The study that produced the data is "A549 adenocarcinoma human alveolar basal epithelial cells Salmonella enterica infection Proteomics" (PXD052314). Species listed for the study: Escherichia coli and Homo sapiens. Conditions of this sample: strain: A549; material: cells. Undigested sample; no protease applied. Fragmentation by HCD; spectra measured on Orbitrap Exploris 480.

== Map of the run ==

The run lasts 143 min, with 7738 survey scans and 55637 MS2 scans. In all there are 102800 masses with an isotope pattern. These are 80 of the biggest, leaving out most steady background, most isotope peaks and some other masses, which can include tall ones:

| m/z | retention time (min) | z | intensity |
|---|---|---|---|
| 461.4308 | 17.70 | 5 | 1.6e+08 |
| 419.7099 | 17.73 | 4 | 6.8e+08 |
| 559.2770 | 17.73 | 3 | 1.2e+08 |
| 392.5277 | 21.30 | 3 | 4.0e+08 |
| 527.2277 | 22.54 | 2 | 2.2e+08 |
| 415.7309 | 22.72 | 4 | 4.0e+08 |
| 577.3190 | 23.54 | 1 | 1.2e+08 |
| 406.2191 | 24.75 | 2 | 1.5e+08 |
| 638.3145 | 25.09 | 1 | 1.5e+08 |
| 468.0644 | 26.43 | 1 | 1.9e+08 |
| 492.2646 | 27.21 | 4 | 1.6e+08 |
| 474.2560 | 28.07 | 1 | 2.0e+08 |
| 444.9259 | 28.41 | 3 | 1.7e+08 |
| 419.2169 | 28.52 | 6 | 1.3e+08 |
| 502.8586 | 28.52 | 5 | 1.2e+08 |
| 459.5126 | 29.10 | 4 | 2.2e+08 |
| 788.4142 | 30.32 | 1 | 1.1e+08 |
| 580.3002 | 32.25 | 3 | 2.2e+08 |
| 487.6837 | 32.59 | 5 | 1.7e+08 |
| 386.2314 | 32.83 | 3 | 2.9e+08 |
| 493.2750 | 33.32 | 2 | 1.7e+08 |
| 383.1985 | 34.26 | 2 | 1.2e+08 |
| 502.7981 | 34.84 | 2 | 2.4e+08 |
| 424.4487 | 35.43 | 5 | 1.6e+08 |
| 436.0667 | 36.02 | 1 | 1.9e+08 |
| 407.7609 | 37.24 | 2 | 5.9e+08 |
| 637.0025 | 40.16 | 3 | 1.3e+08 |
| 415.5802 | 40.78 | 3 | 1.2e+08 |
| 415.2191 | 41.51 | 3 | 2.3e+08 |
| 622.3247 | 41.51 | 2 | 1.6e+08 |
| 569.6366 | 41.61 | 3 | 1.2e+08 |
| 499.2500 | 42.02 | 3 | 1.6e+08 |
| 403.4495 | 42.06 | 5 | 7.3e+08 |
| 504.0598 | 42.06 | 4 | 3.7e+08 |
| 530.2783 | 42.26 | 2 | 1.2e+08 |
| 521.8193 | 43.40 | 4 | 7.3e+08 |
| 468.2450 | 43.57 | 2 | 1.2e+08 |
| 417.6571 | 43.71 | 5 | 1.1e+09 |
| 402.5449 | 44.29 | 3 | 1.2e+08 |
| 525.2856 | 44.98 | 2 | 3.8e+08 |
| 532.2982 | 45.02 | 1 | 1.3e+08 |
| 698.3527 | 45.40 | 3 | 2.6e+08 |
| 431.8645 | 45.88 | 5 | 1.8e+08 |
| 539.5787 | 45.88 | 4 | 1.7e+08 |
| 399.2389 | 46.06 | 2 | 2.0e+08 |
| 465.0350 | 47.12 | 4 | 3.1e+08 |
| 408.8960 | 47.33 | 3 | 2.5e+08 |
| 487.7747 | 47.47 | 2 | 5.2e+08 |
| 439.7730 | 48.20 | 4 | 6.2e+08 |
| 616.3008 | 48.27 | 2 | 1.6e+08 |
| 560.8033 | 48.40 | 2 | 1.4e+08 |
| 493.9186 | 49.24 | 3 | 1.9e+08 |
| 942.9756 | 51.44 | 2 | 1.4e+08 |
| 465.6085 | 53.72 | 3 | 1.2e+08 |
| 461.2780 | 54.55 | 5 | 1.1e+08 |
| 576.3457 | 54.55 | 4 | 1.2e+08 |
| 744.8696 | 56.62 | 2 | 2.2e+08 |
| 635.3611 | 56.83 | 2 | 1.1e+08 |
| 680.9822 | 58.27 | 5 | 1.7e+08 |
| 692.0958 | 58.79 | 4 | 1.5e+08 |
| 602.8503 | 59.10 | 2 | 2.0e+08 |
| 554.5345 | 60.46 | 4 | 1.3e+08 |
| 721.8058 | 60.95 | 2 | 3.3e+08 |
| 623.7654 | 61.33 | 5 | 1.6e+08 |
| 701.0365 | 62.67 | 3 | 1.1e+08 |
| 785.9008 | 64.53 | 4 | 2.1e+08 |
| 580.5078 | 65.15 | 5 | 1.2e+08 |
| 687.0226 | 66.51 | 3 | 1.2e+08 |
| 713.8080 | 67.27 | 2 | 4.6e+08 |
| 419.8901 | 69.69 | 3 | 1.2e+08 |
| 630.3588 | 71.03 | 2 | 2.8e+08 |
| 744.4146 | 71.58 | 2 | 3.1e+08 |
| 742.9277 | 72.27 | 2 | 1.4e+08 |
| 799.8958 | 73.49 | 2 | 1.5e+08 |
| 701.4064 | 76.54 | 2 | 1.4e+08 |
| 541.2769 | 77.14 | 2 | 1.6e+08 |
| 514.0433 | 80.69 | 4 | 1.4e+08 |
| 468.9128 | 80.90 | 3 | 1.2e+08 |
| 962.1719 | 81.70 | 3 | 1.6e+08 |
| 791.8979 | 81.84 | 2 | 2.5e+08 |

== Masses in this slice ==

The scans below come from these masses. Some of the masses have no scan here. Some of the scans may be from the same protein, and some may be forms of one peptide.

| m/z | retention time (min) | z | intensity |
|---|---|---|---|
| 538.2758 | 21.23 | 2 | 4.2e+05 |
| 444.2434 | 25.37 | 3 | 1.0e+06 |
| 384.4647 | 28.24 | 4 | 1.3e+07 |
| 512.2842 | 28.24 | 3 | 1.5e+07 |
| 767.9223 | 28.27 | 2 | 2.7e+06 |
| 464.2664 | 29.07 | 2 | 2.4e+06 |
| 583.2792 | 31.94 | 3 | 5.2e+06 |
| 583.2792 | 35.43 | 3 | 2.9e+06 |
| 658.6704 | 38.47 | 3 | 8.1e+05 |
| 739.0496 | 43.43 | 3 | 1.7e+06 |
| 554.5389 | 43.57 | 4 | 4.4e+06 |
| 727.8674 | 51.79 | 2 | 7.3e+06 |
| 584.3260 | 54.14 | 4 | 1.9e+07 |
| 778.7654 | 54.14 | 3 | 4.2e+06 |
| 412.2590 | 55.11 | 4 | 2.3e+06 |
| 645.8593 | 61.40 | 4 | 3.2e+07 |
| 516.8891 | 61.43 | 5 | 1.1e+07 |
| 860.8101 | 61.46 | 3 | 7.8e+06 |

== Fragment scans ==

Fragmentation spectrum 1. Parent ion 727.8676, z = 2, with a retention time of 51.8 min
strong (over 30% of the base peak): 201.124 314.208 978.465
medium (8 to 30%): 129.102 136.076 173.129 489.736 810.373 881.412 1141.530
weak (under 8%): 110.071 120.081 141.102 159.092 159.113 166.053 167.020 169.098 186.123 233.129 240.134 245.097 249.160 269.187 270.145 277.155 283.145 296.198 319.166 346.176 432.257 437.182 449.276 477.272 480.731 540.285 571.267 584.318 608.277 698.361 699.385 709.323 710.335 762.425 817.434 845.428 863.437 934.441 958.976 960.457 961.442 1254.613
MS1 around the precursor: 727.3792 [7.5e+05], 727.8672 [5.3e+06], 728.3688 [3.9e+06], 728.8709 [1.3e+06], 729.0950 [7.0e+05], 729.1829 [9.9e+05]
Top candidate: SILYPATTGRNFD - very strong
Protein: Peroxiredoxin-6 (PRDX6, P30041)
Fragment ions: 608.277 is y5 | 709.323 is y6 | 810.373 is y7 | 881.412 is y8 | 978.465 is y9 | 489.736 is y9^2 | 1141.530 is y10 | 571.267 is y10^2 | 1254.613 is y11 | 201.124 is b2 | 314.208 is b3 | 477.272 is b4 | 960.457 is y9-H2O | 961.442 is y9-NH3 | 480.731 is y9-H2O^2 | 296.198 is b3-H2O | 173.129 is a2 | 449.276 is a4 | 141.102 is PA-CO internal | 169.098 is PA internal | 249.160 is LY-CO internal | 270.145 is PAT internal | 277.155 is LY internal | 584.318 is PATTGR internal | 120.081 is immonium F | 136.076 is immonium Y

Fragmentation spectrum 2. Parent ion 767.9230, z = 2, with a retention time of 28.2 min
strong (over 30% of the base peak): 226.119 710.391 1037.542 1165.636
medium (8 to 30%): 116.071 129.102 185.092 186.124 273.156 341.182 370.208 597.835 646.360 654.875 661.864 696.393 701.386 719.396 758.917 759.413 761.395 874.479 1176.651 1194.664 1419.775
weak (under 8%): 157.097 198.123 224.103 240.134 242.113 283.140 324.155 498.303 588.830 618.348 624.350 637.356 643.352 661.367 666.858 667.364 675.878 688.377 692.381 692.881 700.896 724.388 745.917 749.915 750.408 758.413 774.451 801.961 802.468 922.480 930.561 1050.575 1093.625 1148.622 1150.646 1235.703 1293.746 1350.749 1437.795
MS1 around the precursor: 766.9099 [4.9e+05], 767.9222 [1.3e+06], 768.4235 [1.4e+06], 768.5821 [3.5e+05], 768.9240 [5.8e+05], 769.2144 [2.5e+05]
Top candidate: PSGKKYLRYTPQP - very strong
Protein: Peroxiredoxin-6 (PRDX6, P30041)
Fragment ions: 116.071 is y1 | 341.182 is y3 | 761.395 is y6 | 874.479 is y7 | 1037.542 is y8 | 1165.636 is y9 | 1350.749 is y11 | 675.878 is y11^2 | 1437.795 is y12 | 719.396 is y12^2 | 185.092 is b2 | 242.113 is b3 | 370.208 is b4 | 498.303 is b5 | 661.367 is b6 | 774.451 is b7 | 930.561 is b8 | 1093.625 is b9 | 1194.664 is b10 | 597.835 is b10^2 | 646.360 is b11^2 | 1419.775 is b12 | 710.391 is b12^2 | 226.119 is y2-H2O | 324.155 is y3-NH3 | 667.364 is y11-NH3^2 | 224.103 is b3-H2O | 643.352 is b6-H2O | 1176.651 is b10-H2O | 588.830 is b10-H2O^2 | 637.356 is b11-H2O^2 | 701.386 is b12-H2O^2 | 157.097 is a2 | 758.917 is precursor-H2O^2 | 759.413 is precursor-NH3^2 | 186.124 is GK internal | 273.156 is SGK internal

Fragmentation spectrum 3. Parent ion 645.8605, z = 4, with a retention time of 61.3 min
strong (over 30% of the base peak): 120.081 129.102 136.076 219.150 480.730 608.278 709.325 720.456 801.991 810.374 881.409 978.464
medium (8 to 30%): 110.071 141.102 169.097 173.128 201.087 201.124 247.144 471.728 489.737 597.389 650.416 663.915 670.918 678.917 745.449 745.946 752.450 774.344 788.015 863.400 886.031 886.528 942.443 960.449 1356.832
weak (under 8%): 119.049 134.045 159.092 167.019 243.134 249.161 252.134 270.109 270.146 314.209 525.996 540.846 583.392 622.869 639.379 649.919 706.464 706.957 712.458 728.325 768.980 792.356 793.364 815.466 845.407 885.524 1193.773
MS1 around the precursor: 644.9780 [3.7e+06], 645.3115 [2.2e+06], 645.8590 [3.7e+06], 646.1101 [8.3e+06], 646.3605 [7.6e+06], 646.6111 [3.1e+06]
Against scan 1, the neutral mass is about 1125.69 Da heavier. The peaks in common include scan 1's y5, y6, y7, y8, y9 and y9^2.
Top candidate: VFGPDKKLKLSILYPATTGRNFD - strong
Protein: Peroxiredoxin-6 (PRDX6, P30041)
Fragment ions: 134.045 is y1 | 608.278 is y5 | 709.325 is y6 | 810.374 is y7 | 881.409 is y8 | 978.464 is y9 | 489.737 is y9^2 | 247.144 is b2 | 885.524 is b8 | 663.915 is b12^2 | 720.456 is b13^2 | 801.991 is b14^2 | 886.031 is b16^2 | 792.356 is y7-H2O | 863.400 is y8-H2O | 960.449 is y9-H2O | 480.730 is y9-H2O^2 | 219.150 is a2 | 141.102 is PA-CO internal | 169.097 is PA internal | 173.128 is LS-CO internal | 201.124 is LS internal | 252.134 is PAT-H2O internal | 270.109 is GPD internal | 270.146 is PAT internal | 314.209 is LSI internal | 120.081 is immonium F | 136.076 is immonium Y | 793.364 is y7-H2O M+1 | 886.528 is b16^2 M+1

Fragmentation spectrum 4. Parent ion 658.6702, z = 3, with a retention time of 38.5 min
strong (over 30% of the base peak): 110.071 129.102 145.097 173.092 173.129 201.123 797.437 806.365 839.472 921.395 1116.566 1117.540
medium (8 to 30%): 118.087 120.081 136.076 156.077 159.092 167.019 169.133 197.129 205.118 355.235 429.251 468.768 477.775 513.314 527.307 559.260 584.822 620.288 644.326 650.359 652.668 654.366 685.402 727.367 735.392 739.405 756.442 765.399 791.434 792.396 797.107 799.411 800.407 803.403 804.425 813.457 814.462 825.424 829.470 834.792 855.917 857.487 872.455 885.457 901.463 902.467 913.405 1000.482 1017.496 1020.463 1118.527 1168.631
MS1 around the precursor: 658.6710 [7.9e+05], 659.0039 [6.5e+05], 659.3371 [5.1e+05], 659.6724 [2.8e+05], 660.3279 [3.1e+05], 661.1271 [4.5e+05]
Top candidate: TAEKRVATPVDWKDGDSV - very strong
Protein: Peroxiredoxin-6 (PRDX6, P30041)
Fragment ions: 118.087 is y1 | 205.118 is y2 | 620.288 is y6 | 806.365 is y7 | 921.395 is y8 | 1020.463 is y9 | 559.260 is y10^2 | 901.463 is y16^2 | 173.092 is b2 | 685.402 is b6 | 756.442 is b7 | 857.487 is b8 | 429.251 is b8^2 | 477.775 is b9^2 | 527.307 is b10^2 | 1168.631 is b11 | 584.822 is b11^2 | 799.411 is b14^2 | 885.457 is b16^2 | 739.405 is b7-NH3 | 839.472 is b8-H2O | 468.768 is b9-H2O^2 | 145.097 is a2 | 652.668 is precursor-H2O^3 | 513.314 is EKRV internal | 159.092 is immonium W

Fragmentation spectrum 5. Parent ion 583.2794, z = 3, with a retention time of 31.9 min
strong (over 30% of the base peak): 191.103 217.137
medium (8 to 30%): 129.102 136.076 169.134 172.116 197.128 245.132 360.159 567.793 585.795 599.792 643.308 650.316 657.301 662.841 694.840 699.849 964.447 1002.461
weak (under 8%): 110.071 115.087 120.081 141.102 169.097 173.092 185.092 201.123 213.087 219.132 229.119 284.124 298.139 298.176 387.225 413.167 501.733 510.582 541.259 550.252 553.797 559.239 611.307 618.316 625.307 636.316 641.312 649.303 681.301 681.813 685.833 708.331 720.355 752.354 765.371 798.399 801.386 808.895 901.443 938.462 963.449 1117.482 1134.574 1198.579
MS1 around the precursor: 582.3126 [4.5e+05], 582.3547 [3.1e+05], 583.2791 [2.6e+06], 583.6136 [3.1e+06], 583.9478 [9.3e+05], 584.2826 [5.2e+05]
Top candidate: MLDPAEKDEKGM(+15.99)PVTA - strong
Protein: Peroxiredoxin-6 (PRDX6, P30041)
Fragment ions: 191.103 is y2 | 387.225 is y4 | 963.449 is y9 | 694.840 is y13^2 | 752.354 is y14^2 | 808.895 is y15^2 | 245.132 is b2 | 360.159 is b3 | 681.301 is b12^2 | 173.092 is y2-H2O | 662.841 is y13-CH4SO^2 | 685.833 is y13-H2O^2 | 720.355 is y14-CH4SO^2 | 217.137 is a2 | 284.124 is DPA internal | 298.139 is PAE internal | 298.176 is PVT internal | 413.167 is DPAE internal | 541.259 is PAEKD internal

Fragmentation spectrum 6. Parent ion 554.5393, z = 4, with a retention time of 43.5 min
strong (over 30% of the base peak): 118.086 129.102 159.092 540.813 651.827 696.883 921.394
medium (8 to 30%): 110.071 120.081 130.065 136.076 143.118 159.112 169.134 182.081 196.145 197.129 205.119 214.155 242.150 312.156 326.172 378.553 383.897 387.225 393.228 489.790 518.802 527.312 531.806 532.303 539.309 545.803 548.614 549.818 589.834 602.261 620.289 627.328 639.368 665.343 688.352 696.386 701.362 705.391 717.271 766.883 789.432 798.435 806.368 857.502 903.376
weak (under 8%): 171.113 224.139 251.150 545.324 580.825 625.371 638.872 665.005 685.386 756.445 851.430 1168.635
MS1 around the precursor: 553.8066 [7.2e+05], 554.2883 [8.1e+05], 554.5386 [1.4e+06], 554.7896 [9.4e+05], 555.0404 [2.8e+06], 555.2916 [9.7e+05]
Against scan 4, the neutral mass is about 241.14 Da heavier. Shared peaks include scan 4's y1, y2, y6, y7 and y8. Shifted by that mass, divided by the ion's charge: scan 4's b8^2 to 549.818 (b10^2 here), b11^2 to 705.391 (b13^2 here).
Top candidate: QLTAEKRVATPVDWKDGDSV - strong
Protein: Peroxiredoxin-6 (PRDX6, P30041)
Fragment ions: 118.086 is y1 | 205.119 is y2 | 620.289 is y6 | 806.368 is y7 | 921.394 is y8 | 242.150 is b2 | 549.818 is b10^2 | 705.391 is b13^2 | 798.435 is b14^2 | 224.139 is b2-H2O | 326.172 is b3-NH3 | 540.813 is b10-H2O^2 | 589.834 is b11-NH3^2 | 638.872 is b12-H2O^2 | 639.368 is b12-NH3^2 | 696.386 is b13-H2O^2 | 696.883 is b13-NH3^2 | 789.432 is b14-H2O^2 | 214.155 is a2 | 312.156 is PVD internal | 159.092 is immonium W

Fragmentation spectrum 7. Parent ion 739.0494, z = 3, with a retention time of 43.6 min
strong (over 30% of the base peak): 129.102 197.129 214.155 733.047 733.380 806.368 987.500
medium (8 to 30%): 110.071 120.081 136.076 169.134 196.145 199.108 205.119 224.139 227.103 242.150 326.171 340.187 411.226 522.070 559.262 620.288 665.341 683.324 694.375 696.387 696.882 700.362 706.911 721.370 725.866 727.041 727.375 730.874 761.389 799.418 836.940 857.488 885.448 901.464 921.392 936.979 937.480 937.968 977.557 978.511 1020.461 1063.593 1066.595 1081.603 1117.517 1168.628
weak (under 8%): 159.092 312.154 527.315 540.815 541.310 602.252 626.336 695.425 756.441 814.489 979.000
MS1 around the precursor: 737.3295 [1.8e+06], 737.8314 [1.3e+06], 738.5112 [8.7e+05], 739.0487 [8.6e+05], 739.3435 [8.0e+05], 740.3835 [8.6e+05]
Same neutral mass as scan 6, in a different charge state and at about the same time. The peaks in common include that scan's b2, y2, y6, y7 and y8.
Top candidate: QLTAEKRVATPVDWKDGDSV - very strong
Protein: Peroxiredoxin-6 (PRDX6, P30041)
Fragment ions: 205.119 is y2 | 620.288 is y6 | 806.368 is y7 | 921.392 is y8 | 1020.461 is y9 | 1117.517 is y10 | 559.262 is y10^2 | 836.940 is y15^2 | 901.464 is y16^2 | 936.979 is y17^2 | 987.500 is y18^2 | 242.150 is b2 | 224.139 is b2-H2O | 326.171 is b3-NH3 | 1081.603 is b10-NH3 | 540.815 is b10-H2O^2 | 541.310 is b10-NH3^2 | 696.387 is b13-H2O^2 | 696.882 is b13-NH3^2 | 214.155 is a2 | 733.047 is precursor-H2O^3 | 733.380 is precursor-NH3^3 | 169.134 is PV-CO internal | 197.129 is PV internal | 199.108 is TP internal | 312.154 is PVD internal | 159.092 is immonium W | 937.480 is y17^2 M+1

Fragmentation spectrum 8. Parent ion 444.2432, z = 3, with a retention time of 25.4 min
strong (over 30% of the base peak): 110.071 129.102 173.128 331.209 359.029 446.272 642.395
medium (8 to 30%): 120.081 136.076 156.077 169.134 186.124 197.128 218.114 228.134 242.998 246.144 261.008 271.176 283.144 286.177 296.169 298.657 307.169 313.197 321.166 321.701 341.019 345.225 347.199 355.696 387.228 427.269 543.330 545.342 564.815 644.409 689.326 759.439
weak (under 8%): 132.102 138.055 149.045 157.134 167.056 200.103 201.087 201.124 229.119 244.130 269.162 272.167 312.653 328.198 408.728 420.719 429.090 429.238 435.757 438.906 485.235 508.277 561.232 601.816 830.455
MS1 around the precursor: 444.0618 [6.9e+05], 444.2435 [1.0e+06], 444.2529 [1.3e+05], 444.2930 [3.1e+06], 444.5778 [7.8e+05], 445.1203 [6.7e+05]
Top candidate: KDEKGMPVTARV - very strong
Protein: Peroxiredoxin-6 (PRDX6, P30041)
Fragment ions: 345.225 is y3 | 446.272 is y4 | 545.342 is y5 | 642.395 is y6 | 321.701 is y6^2 | 830.455 is y8 | 601.816 is y11^2 | 244.130 is b2 | 689.326 is b6 | 328.198 is y3-NH3

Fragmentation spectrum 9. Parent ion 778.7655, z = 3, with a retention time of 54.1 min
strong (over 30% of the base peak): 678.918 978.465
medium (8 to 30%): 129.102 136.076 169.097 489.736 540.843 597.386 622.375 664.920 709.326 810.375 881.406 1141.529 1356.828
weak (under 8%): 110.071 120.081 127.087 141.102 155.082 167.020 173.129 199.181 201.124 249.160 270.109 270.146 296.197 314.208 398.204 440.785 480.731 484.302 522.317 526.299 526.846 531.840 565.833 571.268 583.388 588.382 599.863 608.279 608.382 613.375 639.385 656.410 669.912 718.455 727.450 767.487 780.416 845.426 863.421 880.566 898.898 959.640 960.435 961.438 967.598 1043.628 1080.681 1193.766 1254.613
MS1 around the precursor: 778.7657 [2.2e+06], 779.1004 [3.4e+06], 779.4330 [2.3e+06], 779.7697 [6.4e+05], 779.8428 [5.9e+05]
Relative to scan 3, this peptide measures about 246.14 Da lighter. The peaks in common include that scan's y5, y6, y7, y8, y9 and y9^2. Moved by the same mass, divided by the ion's charge: that scan's b8 to 639.385 (b6 here), b12^2 to 540.843 (b10^2 here), b13^2 to 597.386 (b11^2 here), b14^2 to 678.918 (b12^2 here).
Top candidate: GPDKKLKLSILYPATTGRNFD - very strong
Protein: Peroxiredoxin-6 (PRDX6, P30041)
Fragment ions: 608.279 is y5 | 709.326 is y6 | 810.375 is y7 | 881.406 is y8 | 978.465 is y9 | 489.736 is y9^2 | 1141.529 is y10 | 571.268 is y10^2 | 1254.613 is y11 | 155.082 is b2 | 270.109 is b3 | 398.204 is b4 | 526.299 is b5 | 639.385 is b6 | 880.566 is b8 | 440.785 is b8^2 | 967.598 is b9 | 484.302 is b9^2 | 1080.681 is b10 | 540.843 is b10^2 | 1193.766 is b11 | 597.386 is b11^2 | 1356.828 is b12 | 678.918 is b12^2 | 727.450 is b13^2 | 961.438 is y9-NH3 | 480.731 is y9-H2O^2 | 531.840 is b10-H2O^2 | 588.382 is b11-H2O^2 | 669.912 is b12-H2O^2 | 127.087 is a2 | 141.102 is PA-CO internal | 169.097 is PA internal | 173.129 is LS-CO internal | 201.124 is LS internal | 270.146 is PAT internal | 296.197 is LSI-H2O internal | 314.208 is LSI internal | 120.081 is immonium F | 136.076 is immonium Y

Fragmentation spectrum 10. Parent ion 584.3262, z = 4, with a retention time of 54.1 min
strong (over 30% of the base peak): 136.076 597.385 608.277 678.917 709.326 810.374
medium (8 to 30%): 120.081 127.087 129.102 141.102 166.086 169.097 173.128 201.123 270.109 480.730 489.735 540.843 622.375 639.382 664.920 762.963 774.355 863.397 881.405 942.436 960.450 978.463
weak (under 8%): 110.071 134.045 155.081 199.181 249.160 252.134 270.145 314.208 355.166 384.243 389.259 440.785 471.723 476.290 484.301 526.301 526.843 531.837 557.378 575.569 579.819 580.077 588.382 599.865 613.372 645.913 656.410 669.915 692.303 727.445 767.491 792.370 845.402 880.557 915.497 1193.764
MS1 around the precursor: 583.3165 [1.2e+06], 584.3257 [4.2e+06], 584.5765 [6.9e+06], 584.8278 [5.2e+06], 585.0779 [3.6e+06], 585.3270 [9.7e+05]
Same neutral mass as scan 9, at another charge and at about the same time. Shared peaks include scan 9's b12^2, b13^2, y5, y6, y7, y8, y9 and y9^2.
Top candidate: GPDKKLKLSILYPATTGRNFD - very strong
Protein: Peroxiredoxin-6 (PRDX6, P30041)
Fragment ions: 134.045 is y1 | 608.277 is y5 | 709.326 is y6 | 355.166 is y6^2 | 810.374 is y7 | 881.405 is y8 | 978.463 is y9 | 489.735 is y9^2 | 155.081 is b2 | 270.109 is b3 | 526.301 is b5 | 639.382 is b6 | 384.243 is b7^2 | 880.557 is b8 | 440.785 is b8^2 | 484.301 is b9^2 | 540.843 is b10^2 | 1193.764 is b11 | 597.385 is b11^2 | 678.917 is b12^2 | 727.445 is b13^2 | 762.963 is b14^2 | 692.303 is y6-NH3 | 792.370 is y7-H2O | 863.397 is y8-H2O | 960.450 is y9-H2O | 480.730 is y9-H2O^2 | 531.837 is b10-H2O^2 | 588.382 is b11-H2O^2 | 669.915 is b12-H2O^2 | 127.087 is a2 | 579.819 is precursor-H2O^4 | 580.077 is precursor-NH3^4 | 141.102 is PA-CO internal | 169.097 is PA internal | 173.128 is LS-CO internal | 201.123 is LS internal | 252.134 is PAT-H2O internal | 270.145 is PAT internal | 314.208 is LSI internal | 120.081 is immonium F | 136.076 is immonium Y

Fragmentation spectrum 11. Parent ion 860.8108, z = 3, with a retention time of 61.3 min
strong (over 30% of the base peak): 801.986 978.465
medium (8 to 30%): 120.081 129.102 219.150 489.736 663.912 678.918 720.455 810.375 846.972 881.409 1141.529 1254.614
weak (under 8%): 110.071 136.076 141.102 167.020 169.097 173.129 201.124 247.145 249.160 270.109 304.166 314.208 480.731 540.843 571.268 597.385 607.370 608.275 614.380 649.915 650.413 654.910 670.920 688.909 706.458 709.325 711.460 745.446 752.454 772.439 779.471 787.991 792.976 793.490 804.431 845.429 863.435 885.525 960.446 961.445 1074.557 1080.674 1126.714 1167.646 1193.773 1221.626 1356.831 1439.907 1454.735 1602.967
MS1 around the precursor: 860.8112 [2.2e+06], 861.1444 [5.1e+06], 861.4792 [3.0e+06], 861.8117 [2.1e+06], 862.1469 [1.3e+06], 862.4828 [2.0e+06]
The same neutral mass as scan 3, in a different charge state and at about the same time. Recurring here: that scan's b13^2, b14^2, y5, y6, y7, y8, y9 and y9^2.
Top candidate: VFGPDKKLKLSILYPATTGRNFD - very strong
Protein: Peroxiredoxin-6 (PRDX6, P30041)
Fragment ions: 608.275 is y5 | 709.325 is y6 | 810.375 is y7 | 881.409 is y8 | 978.465 is y9 | 489.736 is y9^2 | 1141.529 is y10 | 571.268 is y10^2 | 1254.614 is y11 | 1454.735 is y13 | 1167.646 is y21^2 | 247.145 is b2 | 304.166 is b3 | 772.439 is b7 | 885.525 is b8 | 607.370 is b11^2 | 663.912 is b12^2 | 1439.907 is b13 | 720.455 is b13^2 | 1602.967 is b14 | 801.986 is b14^2 | 961.445 is y9-NH3 | 480.731 is y9-H2O^2 | 654.910 is b12-H2O^2 | 792.976 is b14-H2O^2 | 219.150 is a2 | 141.102 is PA-CO internal | 169.097 is PA internal | 173.129 is LS-CO internal | 201.124 is LS internal | 270.109 is GPD internal | 314.208 is LSI internal | 120.081 is immonium F | 136.076 is immonium Y

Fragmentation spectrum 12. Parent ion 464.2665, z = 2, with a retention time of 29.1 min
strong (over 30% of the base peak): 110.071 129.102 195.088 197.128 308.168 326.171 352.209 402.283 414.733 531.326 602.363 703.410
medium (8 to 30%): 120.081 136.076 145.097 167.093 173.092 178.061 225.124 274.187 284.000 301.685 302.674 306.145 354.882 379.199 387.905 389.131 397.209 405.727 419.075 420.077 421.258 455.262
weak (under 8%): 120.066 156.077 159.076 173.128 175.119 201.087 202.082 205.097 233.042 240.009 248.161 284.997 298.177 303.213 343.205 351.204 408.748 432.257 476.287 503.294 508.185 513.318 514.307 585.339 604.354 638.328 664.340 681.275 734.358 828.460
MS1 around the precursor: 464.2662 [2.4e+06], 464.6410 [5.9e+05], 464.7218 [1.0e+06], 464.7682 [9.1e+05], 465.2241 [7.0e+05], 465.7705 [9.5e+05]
Top candidate: (-17.03)-QLTAEKRV - very strong
Protein: Peroxiredoxin-6 (PRDX6, P30041)
Fragment ions: 274.187 is y2 | 402.283 is y3 | 531.326 is y4 | 602.363 is y5 | 301.685 is y5^2 | 703.410 is y6 | 352.209 is y6^2 | 408.748 is y7^2 | 225.124 is b2 | 326.171 is b3 | 397.209 is b4 | 405.727 is b7^2 | 513.318 is y4-H2O | 585.339 is y5-NH3 | 343.205 is y6-H2O^2 | 379.199 is b4-H2O | 197.128 is a2 | 298.177 is a3 | 455.262 is precursor-H2O^2 | 145.097 is TA-CO internal | 173.092 is TA internal | 201.087 is AE internal

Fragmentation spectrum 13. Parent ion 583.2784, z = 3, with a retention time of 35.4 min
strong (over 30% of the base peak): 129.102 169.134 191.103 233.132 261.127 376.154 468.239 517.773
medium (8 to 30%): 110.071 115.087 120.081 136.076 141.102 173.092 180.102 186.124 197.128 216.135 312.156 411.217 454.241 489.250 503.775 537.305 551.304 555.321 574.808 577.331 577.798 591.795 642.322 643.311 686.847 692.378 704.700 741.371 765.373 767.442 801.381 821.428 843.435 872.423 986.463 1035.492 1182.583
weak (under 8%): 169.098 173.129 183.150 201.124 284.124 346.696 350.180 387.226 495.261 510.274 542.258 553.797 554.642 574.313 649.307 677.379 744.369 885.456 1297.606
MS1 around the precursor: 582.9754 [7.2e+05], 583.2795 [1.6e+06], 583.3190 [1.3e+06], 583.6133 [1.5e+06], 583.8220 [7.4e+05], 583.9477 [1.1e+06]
Top candidate: M(+15.99)LDPAEKDEKGMPVTA - strong
Protein: Peroxiredoxin-6 (PRDX6, P30041)
Fragment ions: 191.103 is y2 | 387.226 is y4 | 686.847 is y13^2 | 261.127 is b2 | 376.154 is b3 | 801.381 is b7 | 173.092 is y2-H2O | 197.128 is b2-CH4SO | 312.156 is b3-CH4SO | 1297.606 is b12-CH4SO | 233.132 is a2 | 284.124 is DPA internal

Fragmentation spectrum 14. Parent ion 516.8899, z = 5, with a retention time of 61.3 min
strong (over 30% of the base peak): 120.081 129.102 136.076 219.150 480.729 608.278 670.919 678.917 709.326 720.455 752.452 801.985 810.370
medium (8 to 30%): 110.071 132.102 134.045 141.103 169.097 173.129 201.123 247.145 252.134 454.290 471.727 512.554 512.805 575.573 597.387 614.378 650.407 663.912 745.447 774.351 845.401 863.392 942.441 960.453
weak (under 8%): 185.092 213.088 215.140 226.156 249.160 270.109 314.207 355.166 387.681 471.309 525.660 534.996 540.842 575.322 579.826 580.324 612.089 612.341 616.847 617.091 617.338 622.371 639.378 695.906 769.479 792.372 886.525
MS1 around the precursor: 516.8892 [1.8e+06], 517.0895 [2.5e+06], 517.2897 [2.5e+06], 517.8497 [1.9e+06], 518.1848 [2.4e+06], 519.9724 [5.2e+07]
Same neutral mass as scan 3, at another charge and at about the same time. Recurring here: that scan's b2, b12^2, b13^2, b14^2, y1, y5, y6 and y7.
Top candidate: VFGPDKKLKLSILYPATTGRNFD - strong
Protein: Peroxiredoxin-6 (PRDX6, P30041)
Fragment ions: 134.045 is y1 | 608.278 is y5 | 709.326 is y6 | 355.166 is y6^2 | 810.370 is y7 | 247.145 is b2 | 663.912 is b12^2 | 720.455 is b13^2 | 801.985 is b14^2 | 534.996 is b14^3 | 792.372 is y7-H2O | 863.392 is y8-H2O | 960.453 is y9-H2O | 480.729 is y9-H2O^2 | 219.150 is a2 | 141.103 is PA-CO internal | 169.097 is PA internal | 173.129 is LS-CO internal | 185.092 is PD-CO internal | 201.123 is LS internal | 213.088 is PD internal | 270.109 is GPD internal | 314.207 is LSI internal | 120.081 is immonium F | 136.076 is immonium Y

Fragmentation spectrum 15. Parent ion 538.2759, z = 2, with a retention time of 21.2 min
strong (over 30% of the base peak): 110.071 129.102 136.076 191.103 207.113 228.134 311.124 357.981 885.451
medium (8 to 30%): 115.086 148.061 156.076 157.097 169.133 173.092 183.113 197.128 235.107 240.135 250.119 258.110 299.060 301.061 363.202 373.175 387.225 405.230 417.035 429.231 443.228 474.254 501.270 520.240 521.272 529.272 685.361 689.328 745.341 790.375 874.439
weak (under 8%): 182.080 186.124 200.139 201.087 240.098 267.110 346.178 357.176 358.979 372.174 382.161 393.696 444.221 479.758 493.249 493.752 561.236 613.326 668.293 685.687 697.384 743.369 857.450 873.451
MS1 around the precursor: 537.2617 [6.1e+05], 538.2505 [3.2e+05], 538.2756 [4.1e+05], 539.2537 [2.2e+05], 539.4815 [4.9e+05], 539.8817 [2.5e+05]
Relative to scan 8, this peptide measures about 255.17 Da lighter. The peaks in common include that scan's b6. Moved by the same mass: scan 8's y4 to 191.103 (y2 here), y6 to 387.225 (y4 here).
Top candidate: KDEKGMPVTA - very strong
Protein: Peroxiredoxin-6 (PRDX6, P30041)
Fragment ions: 191.103 is y2 | 387.225 is y4 | 373.175 is b3 | 501.270 is b4 | 689.328 is b6 | 393.696 is b7^2 | 885.451 is b8 | 443.228 is b8^2 | 493.752 is b9^2 | 173.092 is y2-H2O | 685.361 is y7-H2O | 857.450 is a8 | 529.272 is precursor-H2O^2

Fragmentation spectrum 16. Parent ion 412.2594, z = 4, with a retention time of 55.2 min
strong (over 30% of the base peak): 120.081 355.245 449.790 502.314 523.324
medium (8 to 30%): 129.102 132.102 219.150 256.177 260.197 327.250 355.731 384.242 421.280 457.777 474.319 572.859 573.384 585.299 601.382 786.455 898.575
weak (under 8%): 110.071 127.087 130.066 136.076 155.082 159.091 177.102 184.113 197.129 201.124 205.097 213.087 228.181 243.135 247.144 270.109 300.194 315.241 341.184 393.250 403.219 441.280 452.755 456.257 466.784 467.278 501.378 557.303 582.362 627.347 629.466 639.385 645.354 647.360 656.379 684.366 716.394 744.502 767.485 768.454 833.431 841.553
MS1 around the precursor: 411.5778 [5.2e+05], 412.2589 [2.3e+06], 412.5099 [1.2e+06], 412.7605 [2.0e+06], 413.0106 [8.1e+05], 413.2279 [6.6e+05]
Top candidate: RVVFVFGPDKKLKL - very strong
Protein: Peroxiredoxin-6 (PRDX6, P30041)
Fragment ions: 132.102 is y1 | 260.197 is y2 | 501.378 is y4 | 629.466 is y5 | 315.241 is y5^2 | 744.502 is y6 | 841.553 is y7 | 421.280 is y7^2 | 898.575 is y8 | 449.790 is y8^2 | 300.194 is y8^3 | 523.324 is y9^2 | 572.859 is y10^2 | 256.177 is b2 | 355.245 is b3 | 502.314 is b4 | 601.382 is b5 | 441.280 is y8-NH3^2 | 120.081 is b2-NH3^2 | 228.181 is a2 | 327.250 is a3 | 474.319 is a4 | 573.384 is a5 | 127.087 is GP-CO internal | 155.082 is GP internal | 177.102 is FG-CO internal | 205.097 is FG internal | 213.087 is PD internal | 219.150 is VF-CO internal | 247.144 is VF internal | 270.109 is GPD internal | 341.184 is PDK internal | 582.362 is PDKKL internal

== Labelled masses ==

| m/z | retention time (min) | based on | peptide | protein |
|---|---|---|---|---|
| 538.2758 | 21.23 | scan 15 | KDEKGMPVTA | PRDX6 |
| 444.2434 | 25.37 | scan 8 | KDEKGMPVTARV | PRDX6 |
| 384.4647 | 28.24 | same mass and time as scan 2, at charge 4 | PSGKKYLRYTPQP | PRDX6 |
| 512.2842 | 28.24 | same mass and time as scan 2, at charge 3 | PSGKKYLRYTPQP | PRDX6 |
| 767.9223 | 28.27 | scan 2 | PSGKKYLRYTPQP | PRDX6 |
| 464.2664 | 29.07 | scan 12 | (-17.03)-QLTAEKRV | PRDX6 |
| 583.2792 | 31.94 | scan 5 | MLDPAEKDEKGM(+15.99)PVTA | PRDX6 |
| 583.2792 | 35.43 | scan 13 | M(+15.99)LDPAEKDEKGMPVTA | PRDX6 |
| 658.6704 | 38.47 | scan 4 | TAEKRVATPVDWKDGDSV | PRDX6 |
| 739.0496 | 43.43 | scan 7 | QLTAEKRVATPVDWKDGDSV | PRDX6 |
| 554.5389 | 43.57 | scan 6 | QLTAEKRVATPVDWKDGDSV | PRDX6 |
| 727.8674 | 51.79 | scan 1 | SILYPATTGRNFD | PRDX6 |
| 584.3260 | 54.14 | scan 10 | GPDKKLKLSILYPATTGRNFD | PRDX6 |
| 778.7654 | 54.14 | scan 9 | GPDKKLKLSILYPATTGRNFD | PRDX6 |
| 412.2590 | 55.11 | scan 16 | RVVFVFGPDKKLKL | PRDX6 |
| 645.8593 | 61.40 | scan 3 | VFGPDKKLKLSILYPATTGRNFD | PRDX6 |
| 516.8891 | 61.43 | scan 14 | VFGPDKKLKLSILYPATTGRNFD | PRDX6 |
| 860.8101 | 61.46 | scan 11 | VFGPDKKLKLSILYPATTGRNFD | PRDX6 |

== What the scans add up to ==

- Scans 1, 2, 3, 4, 5, 6, 7, 8, 9, 10, 11, 12, 13, 14, 15 and 16: 11 peptides of Peroxiredoxin-6 (PRDX6, P30041). These scans cover residues 116-158, 168-187 and 212-224 of its 224 residues.